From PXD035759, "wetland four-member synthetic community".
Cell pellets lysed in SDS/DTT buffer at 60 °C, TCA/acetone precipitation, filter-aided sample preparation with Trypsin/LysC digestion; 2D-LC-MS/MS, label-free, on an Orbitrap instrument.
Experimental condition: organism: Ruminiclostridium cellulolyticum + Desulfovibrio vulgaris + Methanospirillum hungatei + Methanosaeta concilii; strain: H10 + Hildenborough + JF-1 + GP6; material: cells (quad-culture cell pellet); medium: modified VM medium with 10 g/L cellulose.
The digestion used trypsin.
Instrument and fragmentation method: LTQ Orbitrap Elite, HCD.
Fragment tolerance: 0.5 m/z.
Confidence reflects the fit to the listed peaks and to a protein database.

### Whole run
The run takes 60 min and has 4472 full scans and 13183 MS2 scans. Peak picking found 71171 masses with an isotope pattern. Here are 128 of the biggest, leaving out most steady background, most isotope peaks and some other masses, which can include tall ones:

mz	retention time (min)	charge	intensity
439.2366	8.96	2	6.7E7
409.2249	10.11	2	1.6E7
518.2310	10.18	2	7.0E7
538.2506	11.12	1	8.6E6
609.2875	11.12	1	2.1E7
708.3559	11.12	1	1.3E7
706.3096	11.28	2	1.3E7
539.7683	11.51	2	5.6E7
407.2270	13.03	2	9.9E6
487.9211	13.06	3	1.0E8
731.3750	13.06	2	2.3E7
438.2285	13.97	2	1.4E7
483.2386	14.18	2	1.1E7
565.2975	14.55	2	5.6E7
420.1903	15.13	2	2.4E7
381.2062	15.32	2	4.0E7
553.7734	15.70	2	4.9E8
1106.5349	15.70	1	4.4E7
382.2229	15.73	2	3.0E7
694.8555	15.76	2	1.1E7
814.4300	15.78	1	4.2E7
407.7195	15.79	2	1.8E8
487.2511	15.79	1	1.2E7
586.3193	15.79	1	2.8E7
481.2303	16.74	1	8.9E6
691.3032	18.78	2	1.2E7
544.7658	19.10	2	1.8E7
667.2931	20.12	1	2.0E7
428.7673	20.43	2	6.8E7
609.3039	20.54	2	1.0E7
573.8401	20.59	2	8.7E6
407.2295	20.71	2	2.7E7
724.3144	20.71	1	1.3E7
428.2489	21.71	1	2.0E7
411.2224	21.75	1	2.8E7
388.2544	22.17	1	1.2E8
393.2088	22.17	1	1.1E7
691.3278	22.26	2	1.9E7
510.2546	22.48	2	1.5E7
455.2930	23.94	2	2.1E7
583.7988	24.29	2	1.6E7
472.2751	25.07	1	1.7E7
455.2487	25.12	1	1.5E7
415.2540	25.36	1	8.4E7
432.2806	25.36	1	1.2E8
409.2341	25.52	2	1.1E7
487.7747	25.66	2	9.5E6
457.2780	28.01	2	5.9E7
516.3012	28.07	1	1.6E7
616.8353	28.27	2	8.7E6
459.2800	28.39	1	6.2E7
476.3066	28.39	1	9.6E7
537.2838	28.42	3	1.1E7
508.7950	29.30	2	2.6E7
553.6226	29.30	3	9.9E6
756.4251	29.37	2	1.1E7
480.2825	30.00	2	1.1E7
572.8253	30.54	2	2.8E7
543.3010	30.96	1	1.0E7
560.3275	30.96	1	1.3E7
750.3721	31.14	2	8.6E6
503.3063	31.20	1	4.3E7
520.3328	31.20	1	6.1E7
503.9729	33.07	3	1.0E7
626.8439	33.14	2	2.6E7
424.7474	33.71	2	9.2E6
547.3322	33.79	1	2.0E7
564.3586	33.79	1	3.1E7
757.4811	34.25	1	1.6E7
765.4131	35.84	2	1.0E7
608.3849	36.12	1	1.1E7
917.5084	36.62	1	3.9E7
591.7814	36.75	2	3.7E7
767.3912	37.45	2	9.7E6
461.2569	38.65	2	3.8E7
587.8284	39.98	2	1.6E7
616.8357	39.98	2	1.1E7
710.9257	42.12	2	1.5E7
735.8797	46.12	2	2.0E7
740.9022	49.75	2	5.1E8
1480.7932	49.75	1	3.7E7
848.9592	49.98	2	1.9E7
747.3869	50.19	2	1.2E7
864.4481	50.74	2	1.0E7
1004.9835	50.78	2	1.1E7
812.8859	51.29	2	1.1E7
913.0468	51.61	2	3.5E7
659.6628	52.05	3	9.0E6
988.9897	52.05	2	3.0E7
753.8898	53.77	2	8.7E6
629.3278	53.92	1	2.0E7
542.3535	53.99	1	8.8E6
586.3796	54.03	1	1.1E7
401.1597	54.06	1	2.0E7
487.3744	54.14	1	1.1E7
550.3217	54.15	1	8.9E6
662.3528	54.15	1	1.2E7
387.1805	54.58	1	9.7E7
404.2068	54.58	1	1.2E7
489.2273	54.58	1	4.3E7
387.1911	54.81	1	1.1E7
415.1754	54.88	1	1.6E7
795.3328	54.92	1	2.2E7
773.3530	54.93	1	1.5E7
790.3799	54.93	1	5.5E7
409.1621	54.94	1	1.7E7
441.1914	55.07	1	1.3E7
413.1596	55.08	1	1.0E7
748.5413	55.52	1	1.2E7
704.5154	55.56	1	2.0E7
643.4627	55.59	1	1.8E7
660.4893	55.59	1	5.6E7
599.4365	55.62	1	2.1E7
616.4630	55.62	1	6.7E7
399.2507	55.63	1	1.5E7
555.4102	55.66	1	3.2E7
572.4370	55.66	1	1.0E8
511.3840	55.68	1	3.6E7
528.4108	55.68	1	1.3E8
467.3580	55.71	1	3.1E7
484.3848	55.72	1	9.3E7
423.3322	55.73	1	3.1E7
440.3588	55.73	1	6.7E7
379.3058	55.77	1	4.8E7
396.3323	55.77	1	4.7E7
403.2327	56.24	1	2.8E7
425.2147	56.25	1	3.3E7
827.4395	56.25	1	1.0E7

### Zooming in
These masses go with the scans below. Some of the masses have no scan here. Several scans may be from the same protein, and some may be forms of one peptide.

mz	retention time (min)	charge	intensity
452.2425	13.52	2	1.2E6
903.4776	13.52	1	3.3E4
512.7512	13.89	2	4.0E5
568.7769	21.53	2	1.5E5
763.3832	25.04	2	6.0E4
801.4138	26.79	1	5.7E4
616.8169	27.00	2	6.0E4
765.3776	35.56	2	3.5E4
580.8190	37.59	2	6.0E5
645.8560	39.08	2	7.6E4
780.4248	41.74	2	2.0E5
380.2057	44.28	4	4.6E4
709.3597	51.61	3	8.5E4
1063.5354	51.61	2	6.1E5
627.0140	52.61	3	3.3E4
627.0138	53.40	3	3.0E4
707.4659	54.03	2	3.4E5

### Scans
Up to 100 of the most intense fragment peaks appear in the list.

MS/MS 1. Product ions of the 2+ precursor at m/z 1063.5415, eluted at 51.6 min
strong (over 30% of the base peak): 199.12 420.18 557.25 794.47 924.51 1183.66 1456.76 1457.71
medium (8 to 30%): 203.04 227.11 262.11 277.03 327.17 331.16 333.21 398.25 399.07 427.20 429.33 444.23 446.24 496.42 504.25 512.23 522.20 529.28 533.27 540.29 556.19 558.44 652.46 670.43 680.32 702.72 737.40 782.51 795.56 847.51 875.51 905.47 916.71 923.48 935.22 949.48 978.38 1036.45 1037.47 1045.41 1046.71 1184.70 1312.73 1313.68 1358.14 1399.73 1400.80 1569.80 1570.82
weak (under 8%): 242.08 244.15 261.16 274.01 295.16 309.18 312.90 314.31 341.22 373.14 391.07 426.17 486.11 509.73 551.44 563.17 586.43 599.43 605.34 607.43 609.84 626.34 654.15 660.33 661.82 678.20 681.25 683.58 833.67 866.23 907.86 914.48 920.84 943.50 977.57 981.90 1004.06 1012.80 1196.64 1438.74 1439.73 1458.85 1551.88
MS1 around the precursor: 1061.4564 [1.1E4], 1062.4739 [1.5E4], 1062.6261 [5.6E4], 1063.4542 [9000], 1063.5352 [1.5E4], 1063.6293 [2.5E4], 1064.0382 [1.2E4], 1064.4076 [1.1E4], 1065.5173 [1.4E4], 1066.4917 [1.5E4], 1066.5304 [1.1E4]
ID: LLSDQIGSEFIEGGFLSADK (prob. 90%)
What each peak is:
y2	262.11
y3	333.21
y4	420.18
y5	533.27
y6	680.32
y7	737.40
y8	794.47
y9	923.48
y10	1036.45
y11	1183.66
y12	1312.73
y13	1399.73
y14	1456.76
y15	1569.80
b2	227.11
b3	314.31
b4	429.33
b5	557.25
b6	670.43
b9	943.50
y2-18	244.15
y9-18	905.47
y14-18	1438.74
y15-18	1551.88
b5-17	540.29
b6-18	652.46
a2	199.12
a5	529.28
b5 13C	558.44
y6 13C	681.25
y8 13C	795.56
y10 13C	1037.47
y11 13C	1184.70
y13 13C	1400.80
y14 13C	1457.71
y15 13C	1570.82

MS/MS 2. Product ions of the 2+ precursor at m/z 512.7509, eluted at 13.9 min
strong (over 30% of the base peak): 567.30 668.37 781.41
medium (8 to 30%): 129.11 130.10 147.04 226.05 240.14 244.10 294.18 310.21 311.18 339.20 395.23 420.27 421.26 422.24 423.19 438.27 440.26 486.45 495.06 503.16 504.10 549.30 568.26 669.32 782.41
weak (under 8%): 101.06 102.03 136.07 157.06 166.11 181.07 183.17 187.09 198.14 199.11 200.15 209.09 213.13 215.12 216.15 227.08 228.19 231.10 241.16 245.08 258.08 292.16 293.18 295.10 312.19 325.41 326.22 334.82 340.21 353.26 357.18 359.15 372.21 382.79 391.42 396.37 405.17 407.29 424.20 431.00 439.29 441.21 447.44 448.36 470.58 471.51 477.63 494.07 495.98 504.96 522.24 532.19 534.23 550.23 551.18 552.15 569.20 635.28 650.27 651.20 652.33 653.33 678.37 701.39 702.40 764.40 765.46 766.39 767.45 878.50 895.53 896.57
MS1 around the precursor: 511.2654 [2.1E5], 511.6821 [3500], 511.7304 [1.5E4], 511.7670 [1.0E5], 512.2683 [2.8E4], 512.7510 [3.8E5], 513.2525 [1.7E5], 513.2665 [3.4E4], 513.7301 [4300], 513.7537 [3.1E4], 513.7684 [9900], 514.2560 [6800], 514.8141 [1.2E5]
ID: ENITEQYK (prob. 99%)
What each peak is:
y1	147.04
y2	310.21
y3	438.27
y4	567.30
y5	668.37
y6	781.41
y7	895.53
b2	244.10
b3	357.18
y1-18	129.11
y2-18	292.16
y3-18	420.27
y3-17	421.26
y4-18	549.30
y5-18	650.27
y6-17	764.40
b2-18	226.05
b3-18	339.20
b4-18	440.26
a1	102.03
a2	216.15
imm Y	136.07
y3 13C	439.29
y4 13C	568.26
y5 13C	669.32
y6 13C	782.41

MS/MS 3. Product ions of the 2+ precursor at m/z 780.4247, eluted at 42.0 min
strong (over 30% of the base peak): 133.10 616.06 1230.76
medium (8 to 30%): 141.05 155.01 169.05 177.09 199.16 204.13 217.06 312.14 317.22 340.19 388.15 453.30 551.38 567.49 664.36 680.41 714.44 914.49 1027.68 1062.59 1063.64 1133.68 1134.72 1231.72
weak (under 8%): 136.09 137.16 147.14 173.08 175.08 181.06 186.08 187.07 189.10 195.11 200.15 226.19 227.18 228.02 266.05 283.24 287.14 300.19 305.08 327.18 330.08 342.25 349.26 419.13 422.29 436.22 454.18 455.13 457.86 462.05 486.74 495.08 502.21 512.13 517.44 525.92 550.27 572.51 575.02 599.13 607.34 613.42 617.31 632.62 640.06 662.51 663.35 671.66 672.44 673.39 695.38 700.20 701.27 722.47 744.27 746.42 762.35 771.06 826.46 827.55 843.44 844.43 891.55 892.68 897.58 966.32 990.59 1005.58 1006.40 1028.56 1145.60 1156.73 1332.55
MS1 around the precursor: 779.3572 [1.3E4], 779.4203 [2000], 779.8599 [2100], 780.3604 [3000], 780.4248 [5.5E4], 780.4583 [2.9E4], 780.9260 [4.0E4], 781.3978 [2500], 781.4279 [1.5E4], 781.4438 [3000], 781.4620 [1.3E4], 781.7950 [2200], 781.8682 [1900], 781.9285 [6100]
ID: ESIPAGNINLYAIGK (prob. 99%)
What each peak is:
y1	147.14
y2	204.13
y3	317.22
y4	388.15
y5	551.38
y6	664.36
y8	891.55
y9	1005.58
y10	1062.59
y11	1133.68
y11^2	567.49
y12	1230.76
y12^2	616.06
b2	217.06
b3	330.08
y2-18	186.08
y3-17	300.19
b2-18	199.16
b3-18	312.14
a2	189.10
imm Y	136.09
y8 13C	892.68
y10 13C	1063.64
y11 13C	1134.72
y12 13C	1231.72

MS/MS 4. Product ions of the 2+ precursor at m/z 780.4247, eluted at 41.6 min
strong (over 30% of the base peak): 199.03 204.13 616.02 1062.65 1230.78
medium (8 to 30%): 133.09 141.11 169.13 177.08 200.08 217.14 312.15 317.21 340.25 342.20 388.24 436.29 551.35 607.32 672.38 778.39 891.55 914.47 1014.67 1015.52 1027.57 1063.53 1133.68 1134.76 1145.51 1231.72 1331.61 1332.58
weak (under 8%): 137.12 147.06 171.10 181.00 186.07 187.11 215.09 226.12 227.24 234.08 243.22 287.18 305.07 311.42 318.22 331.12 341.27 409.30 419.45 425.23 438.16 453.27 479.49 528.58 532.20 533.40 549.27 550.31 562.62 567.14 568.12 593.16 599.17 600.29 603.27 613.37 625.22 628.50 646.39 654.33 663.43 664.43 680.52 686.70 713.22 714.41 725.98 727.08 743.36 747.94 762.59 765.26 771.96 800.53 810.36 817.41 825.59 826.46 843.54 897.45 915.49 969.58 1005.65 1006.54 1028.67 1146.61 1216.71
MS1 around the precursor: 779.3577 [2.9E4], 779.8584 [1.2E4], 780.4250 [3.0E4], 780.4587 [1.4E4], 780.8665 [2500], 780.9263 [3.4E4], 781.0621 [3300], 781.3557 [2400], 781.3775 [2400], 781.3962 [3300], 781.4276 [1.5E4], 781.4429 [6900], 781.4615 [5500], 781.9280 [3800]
Same precursor as scan 3 and at about the same time. Recurring here: scan 3's y5, y6, y8, y9, y10, y11, y12 and y12^2.
ID: ESIPAGNINLYAIGK (prob. 99%)
What each peak is:
y1	147.06
y2	204.13
y3	317.21
y4	388.24
y5	551.35
y6	664.43
y7	778.39
y8	891.55
y9	1005.65
y10	1062.65
y11	1133.68
y12	1230.78
y12^2	616.02
y13^2	672.38
b2	217.14
y2-17	187.11
y5-18	533.40
y6-18	646.39
b2-18	199.03
b3-18	312.15
b4-18	409.30
y10 13C	1063.53
y11 13C	1134.76
y12 13C	1231.72

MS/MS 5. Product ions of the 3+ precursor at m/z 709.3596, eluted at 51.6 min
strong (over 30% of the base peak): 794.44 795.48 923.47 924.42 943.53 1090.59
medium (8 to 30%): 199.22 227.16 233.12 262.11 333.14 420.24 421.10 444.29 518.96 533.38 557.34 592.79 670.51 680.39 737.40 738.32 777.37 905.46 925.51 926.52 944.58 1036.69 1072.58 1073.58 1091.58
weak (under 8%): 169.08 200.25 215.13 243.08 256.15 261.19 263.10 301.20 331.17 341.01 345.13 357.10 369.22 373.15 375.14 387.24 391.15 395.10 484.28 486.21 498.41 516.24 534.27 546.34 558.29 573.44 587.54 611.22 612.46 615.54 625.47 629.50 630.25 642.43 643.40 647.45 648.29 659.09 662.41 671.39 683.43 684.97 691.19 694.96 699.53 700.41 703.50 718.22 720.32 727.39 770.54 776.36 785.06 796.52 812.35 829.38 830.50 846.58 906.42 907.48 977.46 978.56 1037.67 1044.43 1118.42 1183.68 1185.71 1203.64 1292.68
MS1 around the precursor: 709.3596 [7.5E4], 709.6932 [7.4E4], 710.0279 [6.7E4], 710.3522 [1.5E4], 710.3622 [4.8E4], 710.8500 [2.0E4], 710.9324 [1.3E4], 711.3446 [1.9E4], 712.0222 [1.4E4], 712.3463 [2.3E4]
The same neutral mass as scan 1, in a different charge state and at about the same time. Recurring here: scan 1's y4, y5, y6, y7, y8, y9, y10 and y11.
ID: LLSDQIGSEFIEGGFLSADK (prob. 99%)
What each peak is:
y2	262.11
y3	333.14
y4	420.24
y5	533.38
y6	680.39
y7	737.40
y8	794.44
y9	923.47
y10	1036.69
y10^2	518.96
y11	1183.68
y11^2	592.79
b2	227.16
b5	557.34
b6	670.51
b7	727.39
b9	943.53
b10	1090.59
b11	1203.64
y6-18	662.41
y8-17	777.37
y9-18	905.46
b10-18	1072.58
a2	199.22
y4 13C	421.10
y5 13C	534.27
b6 13C	671.39
y7 13C	738.32
y8 13C	795.48
y9 13C	924.42
b9 13C	944.58
y10 13C	1037.67
b10 13C	1091.58

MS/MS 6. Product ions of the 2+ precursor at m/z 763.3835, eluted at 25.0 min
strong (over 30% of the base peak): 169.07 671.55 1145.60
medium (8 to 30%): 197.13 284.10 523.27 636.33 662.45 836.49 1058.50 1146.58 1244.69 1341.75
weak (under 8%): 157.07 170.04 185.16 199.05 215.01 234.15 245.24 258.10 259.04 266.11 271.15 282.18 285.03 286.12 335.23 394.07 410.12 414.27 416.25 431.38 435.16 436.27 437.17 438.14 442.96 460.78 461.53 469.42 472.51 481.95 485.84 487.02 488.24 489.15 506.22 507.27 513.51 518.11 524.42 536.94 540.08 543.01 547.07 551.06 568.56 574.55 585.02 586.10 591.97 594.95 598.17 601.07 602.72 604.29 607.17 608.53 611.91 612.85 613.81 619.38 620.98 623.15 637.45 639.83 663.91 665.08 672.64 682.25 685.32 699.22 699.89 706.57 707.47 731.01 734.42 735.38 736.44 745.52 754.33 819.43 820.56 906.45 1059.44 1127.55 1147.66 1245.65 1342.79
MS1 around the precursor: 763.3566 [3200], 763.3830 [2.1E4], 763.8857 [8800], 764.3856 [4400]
ID: unidentified

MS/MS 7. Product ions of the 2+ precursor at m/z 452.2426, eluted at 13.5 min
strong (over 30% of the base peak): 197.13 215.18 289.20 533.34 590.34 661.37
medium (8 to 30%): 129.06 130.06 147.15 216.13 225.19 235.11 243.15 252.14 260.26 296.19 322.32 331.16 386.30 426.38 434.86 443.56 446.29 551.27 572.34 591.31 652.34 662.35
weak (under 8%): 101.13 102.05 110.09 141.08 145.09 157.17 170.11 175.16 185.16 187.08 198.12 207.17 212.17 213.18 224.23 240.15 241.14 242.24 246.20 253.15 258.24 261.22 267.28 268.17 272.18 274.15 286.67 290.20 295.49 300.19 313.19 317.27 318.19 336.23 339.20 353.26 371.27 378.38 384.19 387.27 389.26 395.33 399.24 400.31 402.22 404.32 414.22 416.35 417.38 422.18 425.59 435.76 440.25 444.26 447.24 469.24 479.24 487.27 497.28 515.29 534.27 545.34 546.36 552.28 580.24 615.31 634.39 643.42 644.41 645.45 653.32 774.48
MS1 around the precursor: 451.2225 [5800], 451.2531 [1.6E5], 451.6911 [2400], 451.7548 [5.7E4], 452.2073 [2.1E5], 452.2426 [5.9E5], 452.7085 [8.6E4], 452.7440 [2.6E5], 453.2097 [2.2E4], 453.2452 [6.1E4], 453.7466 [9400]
ID: ELAGSGELK (prob. 99%)
What each peak is:
y1	147.15
y2	260.26
y3	389.26
y4	446.29
y5	533.34
y6	590.34
y7	661.37
y7^2	331.16
y8	774.48
b2	243.15
y1-18	129.06
y2-18	242.24
y6-18	572.34
y7-18^2	322.32
b2-18	225.19
b3-18	296.19
b4-18	353.26
b5-18	440.25
b6-18	497.28
a1	102.05
a2	215.18
precursor-18^2	443.56
y4 13C	447.24
y5 13C	534.27
y6 13C	591.31
y7 13C	662.35

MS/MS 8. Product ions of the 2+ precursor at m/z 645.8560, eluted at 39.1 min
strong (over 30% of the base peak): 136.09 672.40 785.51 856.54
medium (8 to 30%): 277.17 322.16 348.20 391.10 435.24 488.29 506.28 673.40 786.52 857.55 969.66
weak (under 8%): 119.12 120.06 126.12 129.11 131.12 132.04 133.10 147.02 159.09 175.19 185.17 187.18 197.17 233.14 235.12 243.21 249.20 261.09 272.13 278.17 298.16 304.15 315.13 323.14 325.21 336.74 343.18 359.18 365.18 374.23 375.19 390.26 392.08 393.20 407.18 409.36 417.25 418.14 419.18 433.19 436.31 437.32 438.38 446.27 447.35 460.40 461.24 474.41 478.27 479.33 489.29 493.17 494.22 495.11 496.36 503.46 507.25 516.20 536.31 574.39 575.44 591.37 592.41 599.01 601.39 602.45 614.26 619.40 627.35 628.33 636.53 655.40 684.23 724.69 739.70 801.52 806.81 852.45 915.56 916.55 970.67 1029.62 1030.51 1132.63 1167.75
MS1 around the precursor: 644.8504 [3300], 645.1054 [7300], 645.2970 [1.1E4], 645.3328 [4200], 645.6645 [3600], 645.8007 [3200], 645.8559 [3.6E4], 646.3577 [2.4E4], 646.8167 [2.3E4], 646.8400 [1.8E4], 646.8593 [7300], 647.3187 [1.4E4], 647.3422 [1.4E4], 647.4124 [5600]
ID: SAYLAIPESIAR (prob. 99%)
What each peak is:
y1	175.19
y3	359.18
y4	446.27
y6	672.40
y7	785.51
y8	856.54
y9	969.66
y10	1132.63
b2	159.09
b3	322.16
b4	435.24
b5	506.28
b6	619.40
y6-17	655.40
b3-18	304.15
b4-18	417.25
b5-18	488.29
b6-18	601.39
a2	131.12
a5	478.27
imm Y	136.09
b4-18 13C	418.14
b4 13C	436.31
b5 13C	507.25
y6 13C	673.40
y7 13C	786.52
y8 13C	857.55
y9 13C	970.67

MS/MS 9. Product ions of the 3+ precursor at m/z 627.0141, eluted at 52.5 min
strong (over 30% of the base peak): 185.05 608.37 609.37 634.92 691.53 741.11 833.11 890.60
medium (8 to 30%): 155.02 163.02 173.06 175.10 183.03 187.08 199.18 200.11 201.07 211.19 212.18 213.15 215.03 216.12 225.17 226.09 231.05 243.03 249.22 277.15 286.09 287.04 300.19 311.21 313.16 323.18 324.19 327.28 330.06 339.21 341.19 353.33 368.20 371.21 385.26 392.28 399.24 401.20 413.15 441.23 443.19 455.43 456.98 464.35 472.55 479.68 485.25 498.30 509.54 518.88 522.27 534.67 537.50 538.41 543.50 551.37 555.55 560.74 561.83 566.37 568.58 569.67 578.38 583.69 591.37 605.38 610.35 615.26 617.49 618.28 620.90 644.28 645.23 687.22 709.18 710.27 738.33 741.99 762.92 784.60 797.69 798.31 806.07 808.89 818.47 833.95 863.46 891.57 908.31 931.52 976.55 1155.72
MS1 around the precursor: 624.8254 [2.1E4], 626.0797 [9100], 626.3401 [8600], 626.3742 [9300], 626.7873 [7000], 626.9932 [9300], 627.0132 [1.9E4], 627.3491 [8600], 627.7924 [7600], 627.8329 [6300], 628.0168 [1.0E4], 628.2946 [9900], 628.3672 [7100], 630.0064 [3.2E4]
ID: VDAIVLISHLGDDIDRK (prob. 99%)
What each peak is:
y7	818.47
y8	931.52
y9^2	534.67
y11^2	634.92
y12^2	691.53
y13^2	741.11
y14^2	797.69
y15^2	833.11
y16^2	890.60
b2	215.03
b3	286.09
b4	399.24
b5	498.30
b12^2	617.49
b12-18^2	608.37
a2	187.08

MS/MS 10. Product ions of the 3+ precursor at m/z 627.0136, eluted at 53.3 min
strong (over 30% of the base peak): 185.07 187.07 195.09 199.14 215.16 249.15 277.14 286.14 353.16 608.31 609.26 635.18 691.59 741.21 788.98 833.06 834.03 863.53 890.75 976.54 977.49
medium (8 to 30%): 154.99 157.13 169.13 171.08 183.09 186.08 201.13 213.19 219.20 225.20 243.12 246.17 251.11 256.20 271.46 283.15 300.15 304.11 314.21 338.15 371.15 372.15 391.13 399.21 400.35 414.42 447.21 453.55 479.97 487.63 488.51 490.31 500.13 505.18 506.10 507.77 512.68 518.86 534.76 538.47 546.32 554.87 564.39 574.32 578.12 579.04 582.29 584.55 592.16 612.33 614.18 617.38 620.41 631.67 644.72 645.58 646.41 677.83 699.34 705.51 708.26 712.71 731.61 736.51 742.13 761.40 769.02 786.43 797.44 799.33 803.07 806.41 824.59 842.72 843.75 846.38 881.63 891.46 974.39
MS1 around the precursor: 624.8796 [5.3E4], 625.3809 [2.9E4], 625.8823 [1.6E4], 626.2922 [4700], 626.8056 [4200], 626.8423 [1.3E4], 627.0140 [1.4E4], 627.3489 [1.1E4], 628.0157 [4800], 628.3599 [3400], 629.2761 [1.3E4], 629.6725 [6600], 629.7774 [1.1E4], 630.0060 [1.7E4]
The same precursor as scan 9. The peaks in common include scan 9's b12^2, y9^2, y11^2, y12^2, y13^2, y14^2, y15^2 and y16^2.
ID: VDAIVLISHLGDDIDRK (prob. 99%)
What each peak is:
y5	646.41
y6	761.40
y9^2	534.76
y11^2	635.18
y12^2	691.59
y13^2	741.21
y14^2	797.44
y15^2	833.06
y16^2	890.75
b2	215.16
b3	286.14
b4	399.21
b12^2	617.38
b14^2	731.61
b15^2	788.98
a2	187.07

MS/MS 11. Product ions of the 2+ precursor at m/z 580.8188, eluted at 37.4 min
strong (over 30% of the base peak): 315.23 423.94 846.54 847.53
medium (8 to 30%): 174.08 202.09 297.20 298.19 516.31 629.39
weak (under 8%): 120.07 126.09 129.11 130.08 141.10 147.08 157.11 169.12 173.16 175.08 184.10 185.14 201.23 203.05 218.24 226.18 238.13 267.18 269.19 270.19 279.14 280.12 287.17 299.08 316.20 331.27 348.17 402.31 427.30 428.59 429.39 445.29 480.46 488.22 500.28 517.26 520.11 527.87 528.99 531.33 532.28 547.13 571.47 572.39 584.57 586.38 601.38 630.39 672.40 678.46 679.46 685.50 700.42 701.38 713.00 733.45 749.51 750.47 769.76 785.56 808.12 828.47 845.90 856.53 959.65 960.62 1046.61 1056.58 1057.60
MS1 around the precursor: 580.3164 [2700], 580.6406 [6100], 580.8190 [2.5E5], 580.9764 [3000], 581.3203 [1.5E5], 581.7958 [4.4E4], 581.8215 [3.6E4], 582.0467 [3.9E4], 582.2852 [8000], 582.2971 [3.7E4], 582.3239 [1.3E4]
ID: NSLPAFEALAK (prob. 99%)
What each peak is:
y1	147.08
y2	218.24
y3	331.27
y4	402.31
y5	531.33
y6	678.46
y7	749.51
y8	846.54
y8^2	423.94
y9	959.65
y9^2	480.46
b2	202.09
b3	315.23
b6	630.39
y1-18	129.11
b2-18	184.10
b3-18	297.20
a2	174.08
a3	287.17
y6 13C	679.46
y7 13C	750.47
y8 13C	847.53
y9 13C	960.62

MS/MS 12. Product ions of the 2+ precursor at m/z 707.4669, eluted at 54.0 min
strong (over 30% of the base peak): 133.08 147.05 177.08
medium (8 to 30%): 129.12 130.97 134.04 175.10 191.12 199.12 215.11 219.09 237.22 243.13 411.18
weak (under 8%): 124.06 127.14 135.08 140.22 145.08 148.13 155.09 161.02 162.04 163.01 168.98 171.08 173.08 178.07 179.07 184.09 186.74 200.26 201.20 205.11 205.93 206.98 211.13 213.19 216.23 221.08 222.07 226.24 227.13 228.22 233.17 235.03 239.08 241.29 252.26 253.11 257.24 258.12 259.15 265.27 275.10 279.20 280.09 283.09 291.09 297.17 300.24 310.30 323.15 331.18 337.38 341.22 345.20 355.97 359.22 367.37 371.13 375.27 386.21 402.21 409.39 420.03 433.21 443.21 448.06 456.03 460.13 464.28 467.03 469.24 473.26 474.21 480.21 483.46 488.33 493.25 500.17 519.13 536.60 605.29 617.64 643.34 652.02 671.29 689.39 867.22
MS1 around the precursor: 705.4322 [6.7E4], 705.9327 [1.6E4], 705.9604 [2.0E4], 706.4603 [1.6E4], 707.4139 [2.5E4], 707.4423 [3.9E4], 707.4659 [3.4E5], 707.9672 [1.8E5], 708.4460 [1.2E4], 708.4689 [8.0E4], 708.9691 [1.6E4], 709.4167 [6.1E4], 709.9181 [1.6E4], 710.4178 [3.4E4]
ID: none found

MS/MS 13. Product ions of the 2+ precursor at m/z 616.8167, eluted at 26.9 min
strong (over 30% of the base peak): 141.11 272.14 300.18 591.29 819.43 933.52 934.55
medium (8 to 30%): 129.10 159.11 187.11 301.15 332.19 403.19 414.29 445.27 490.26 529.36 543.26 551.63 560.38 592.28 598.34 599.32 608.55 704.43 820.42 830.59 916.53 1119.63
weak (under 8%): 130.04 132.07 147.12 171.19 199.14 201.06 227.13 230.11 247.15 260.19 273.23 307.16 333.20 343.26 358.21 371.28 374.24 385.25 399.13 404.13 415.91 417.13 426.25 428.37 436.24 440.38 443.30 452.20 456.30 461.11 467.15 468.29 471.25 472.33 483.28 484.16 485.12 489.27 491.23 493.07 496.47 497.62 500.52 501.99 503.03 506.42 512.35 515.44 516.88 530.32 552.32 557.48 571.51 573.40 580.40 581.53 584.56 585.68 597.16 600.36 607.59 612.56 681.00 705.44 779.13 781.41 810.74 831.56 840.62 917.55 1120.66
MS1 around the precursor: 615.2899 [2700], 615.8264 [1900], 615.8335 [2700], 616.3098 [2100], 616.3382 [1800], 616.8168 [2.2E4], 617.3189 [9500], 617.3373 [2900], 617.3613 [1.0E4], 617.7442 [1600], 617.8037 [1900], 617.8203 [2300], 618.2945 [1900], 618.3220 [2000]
ID: LWNN(deam)ITSAGQK (prob. 99%)
What each peak is:
y1	147.12
y3	332.19
y4	403.19
y5	490.26
y6	591.29
y7	704.43
y8	819.43
y9	933.52
y10	1119.63
y10^2	560.38
b2	300.18
b3	414.29
b4	529.36
y1-18	129.10
y4-18	385.25
y6-18	573.40
y9-17	916.53
a2	272.14
imm W	159.11
y4 13C	404.13
y5 13C	491.23
y6 13C	592.28
y7 13C	705.44
y8 13C	820.42
y9-17 13C	917.55
y9 13C	934.55
y10 13C	1120.66

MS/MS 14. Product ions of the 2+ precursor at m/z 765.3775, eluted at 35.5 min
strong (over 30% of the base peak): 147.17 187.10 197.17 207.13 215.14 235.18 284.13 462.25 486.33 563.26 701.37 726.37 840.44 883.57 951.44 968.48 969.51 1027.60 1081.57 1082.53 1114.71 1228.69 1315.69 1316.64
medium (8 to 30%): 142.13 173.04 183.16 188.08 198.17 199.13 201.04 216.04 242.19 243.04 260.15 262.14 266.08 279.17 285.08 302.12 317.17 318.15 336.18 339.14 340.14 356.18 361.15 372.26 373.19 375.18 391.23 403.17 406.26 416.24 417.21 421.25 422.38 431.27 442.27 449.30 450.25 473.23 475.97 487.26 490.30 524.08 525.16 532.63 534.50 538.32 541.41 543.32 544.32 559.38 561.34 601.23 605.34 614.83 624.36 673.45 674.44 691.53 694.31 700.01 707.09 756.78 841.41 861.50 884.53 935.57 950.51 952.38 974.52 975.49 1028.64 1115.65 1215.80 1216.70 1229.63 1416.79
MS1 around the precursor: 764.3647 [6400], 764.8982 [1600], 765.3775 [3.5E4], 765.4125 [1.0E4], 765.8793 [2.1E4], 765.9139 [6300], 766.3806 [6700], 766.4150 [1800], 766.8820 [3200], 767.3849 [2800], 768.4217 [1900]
ID: ITSFLQNYTAEDK (prob. 99%)
What each peak is:
y1	147.17
y2	262.14
y3	391.23
y4	462.25
y5	563.26
y6	726.37
y7	840.44
y8	968.48
y9	1081.57
y9^2	541.41
y10	1228.69
y10^2	614.83
y11	1315.69
y12	1416.79
b2	215.14
b3	302.12
b4	449.30
y3-18	373.19
b2-18	197.17
b3-18	284.13
b4-18	431.27
b5-18	544.32
b6-17	673.45
a2	187.10
a4	421.25
b8-17 or y8-18	950.51
y7 13C	841.41
y8 13C	969.51
y9 13C	1082.53
y10 13C	1229.63
y11 13C	1316.64

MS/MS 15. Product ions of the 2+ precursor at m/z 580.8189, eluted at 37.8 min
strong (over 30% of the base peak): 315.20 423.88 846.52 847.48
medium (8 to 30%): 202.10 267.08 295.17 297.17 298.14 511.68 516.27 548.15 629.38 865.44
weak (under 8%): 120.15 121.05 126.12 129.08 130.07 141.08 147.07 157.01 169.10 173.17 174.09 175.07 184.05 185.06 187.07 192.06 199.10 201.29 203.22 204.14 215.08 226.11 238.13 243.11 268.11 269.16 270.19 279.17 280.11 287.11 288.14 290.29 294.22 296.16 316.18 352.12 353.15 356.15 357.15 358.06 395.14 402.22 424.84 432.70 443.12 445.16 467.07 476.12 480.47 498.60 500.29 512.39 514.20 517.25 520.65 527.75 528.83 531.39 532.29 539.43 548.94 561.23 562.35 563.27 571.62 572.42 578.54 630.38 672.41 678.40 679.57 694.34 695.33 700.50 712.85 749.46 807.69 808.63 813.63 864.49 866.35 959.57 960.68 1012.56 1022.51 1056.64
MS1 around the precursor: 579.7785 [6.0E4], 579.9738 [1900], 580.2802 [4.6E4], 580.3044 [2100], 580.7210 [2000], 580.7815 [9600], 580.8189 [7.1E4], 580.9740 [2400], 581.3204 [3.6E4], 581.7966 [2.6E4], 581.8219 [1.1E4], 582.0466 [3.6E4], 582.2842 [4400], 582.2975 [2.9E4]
Same precursor as scan 11 and at about the same time. The peaks in common include that scan's y1, y4, y5, y6, y7, y8, y8^2 and y9.
ID: NSLPAFEALAK (prob. 99%)
What each peak is:
y1	147.07
y4	402.22
y5	531.39
y6	678.40
y7	749.46
y8	846.52
y8^2	423.88
y9	959.57
b2	202.10
b3	315.20
b2-18	184.05
b3-18	297.17
b4-17	395.14
a2	174.09
a3	287.11
imm F	120.15
y6 13C	679.57
y8 13C	847.48
y9 13C	960.68

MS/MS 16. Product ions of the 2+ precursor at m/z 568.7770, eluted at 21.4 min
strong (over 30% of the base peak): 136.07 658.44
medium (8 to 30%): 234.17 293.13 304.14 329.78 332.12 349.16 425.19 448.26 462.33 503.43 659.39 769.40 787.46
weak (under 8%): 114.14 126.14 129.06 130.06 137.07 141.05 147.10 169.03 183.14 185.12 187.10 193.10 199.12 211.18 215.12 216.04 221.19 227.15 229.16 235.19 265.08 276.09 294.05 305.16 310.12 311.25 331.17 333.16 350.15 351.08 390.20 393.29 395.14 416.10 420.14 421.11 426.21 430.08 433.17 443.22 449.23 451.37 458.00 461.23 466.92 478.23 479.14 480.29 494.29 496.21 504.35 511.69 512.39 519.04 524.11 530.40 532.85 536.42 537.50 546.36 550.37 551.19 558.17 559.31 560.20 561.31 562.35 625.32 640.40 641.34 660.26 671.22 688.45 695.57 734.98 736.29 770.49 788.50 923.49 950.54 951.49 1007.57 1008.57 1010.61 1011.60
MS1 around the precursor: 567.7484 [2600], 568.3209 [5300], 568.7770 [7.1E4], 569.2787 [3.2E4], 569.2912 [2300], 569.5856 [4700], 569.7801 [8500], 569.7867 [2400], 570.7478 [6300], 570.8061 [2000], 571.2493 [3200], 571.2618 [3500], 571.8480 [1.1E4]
ID: EGYEPLVDSK (prob. 99%)
What each peak is:
y1	147.10
y2	234.17
y3	349.16
y4	448.26
y5	561.31
y6	658.44
y6^2	329.78
y7	787.46
y8	950.54
y9	1007.57
b2	187.10
b3	350.15
b4	479.14
y1-18	129.06
y3-18	331.17
y6-18	640.40
y7-18	769.40
b2-18	169.03
b4-18	461.23
b5-18	558.17
b3-18 or y3-17	332.12
imm Y	136.07
b3 13C	351.08
y4 13C	449.23
y5 13C	562.35
y6 13C	659.39
y8 13C	951.49
y9 13C	1008.57

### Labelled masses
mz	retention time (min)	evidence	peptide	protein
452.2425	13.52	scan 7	ELAGSGELK	Aminotransferase class I and II (B8I3H0)
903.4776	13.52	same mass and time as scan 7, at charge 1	ELAGSGELK	Aminotransferase class I and II (B8I3H0)
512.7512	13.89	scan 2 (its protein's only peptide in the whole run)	ENITEQYK	Anti-sigma-W factor RsiW (B8I3Y8) (rests on one peptide)
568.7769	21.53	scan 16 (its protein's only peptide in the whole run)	EGYEPLVDSK	rpoZ (rests on one peptide)
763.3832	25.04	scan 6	unlabelled	-
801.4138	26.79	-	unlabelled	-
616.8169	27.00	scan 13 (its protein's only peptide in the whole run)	LWNN(deam)ITSAGQK	cellulase (B8I5J2) (rests on one peptide)
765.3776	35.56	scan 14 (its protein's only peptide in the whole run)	ITSFLQNYTAEDK	Nuclease SbcCD subunit C (B8I7E9) (rests on one peptide)
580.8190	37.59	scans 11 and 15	NSLPAFEALAK	Aminotransferase class I and II (B8I3H0)
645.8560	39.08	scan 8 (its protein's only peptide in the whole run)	SAYLAIPESIAR	Type II secretion system protein E (B8I5K8) (rests on one peptide)
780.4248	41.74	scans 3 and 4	ESIPAGNINLYAIGK	5'-Nucleotidase domain protein (B8I682)
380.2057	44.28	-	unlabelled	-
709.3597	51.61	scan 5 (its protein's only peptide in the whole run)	LLSDQIGSEFIEGGFLSADK	DUF3137 domain-containing protein (B8I8I9) (rests on one peptide)
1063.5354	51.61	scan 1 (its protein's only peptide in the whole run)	LLSDQIGSEFIEGGFLSADK	DUF3137 domain-containing protein (B8I8I9) (rests on one peptide)
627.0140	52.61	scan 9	VDAIVLISHLGDDIDRK	5'-Nucleotidase domain protein (B8I682)
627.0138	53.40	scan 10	VDAIVLISHLGDDIDRK	5'-Nucleotidase domain protein (B8I682)
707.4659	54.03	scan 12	unlabelled	-

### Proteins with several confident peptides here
- Scans 3, 4, 9 and 10: 2 peptides of 5'-Nucleotidase domain protein (Ccel_2519, B8I682). These scans cover residues 220-236 and 375-389 of its 523 residues.
- Scans 7, 11 and 15: 2 peptides of Aminotransferase class I and II (Ccel_1965, B8I3H0). These scans cover residues 57-65 and 379-389 of its 393 residues.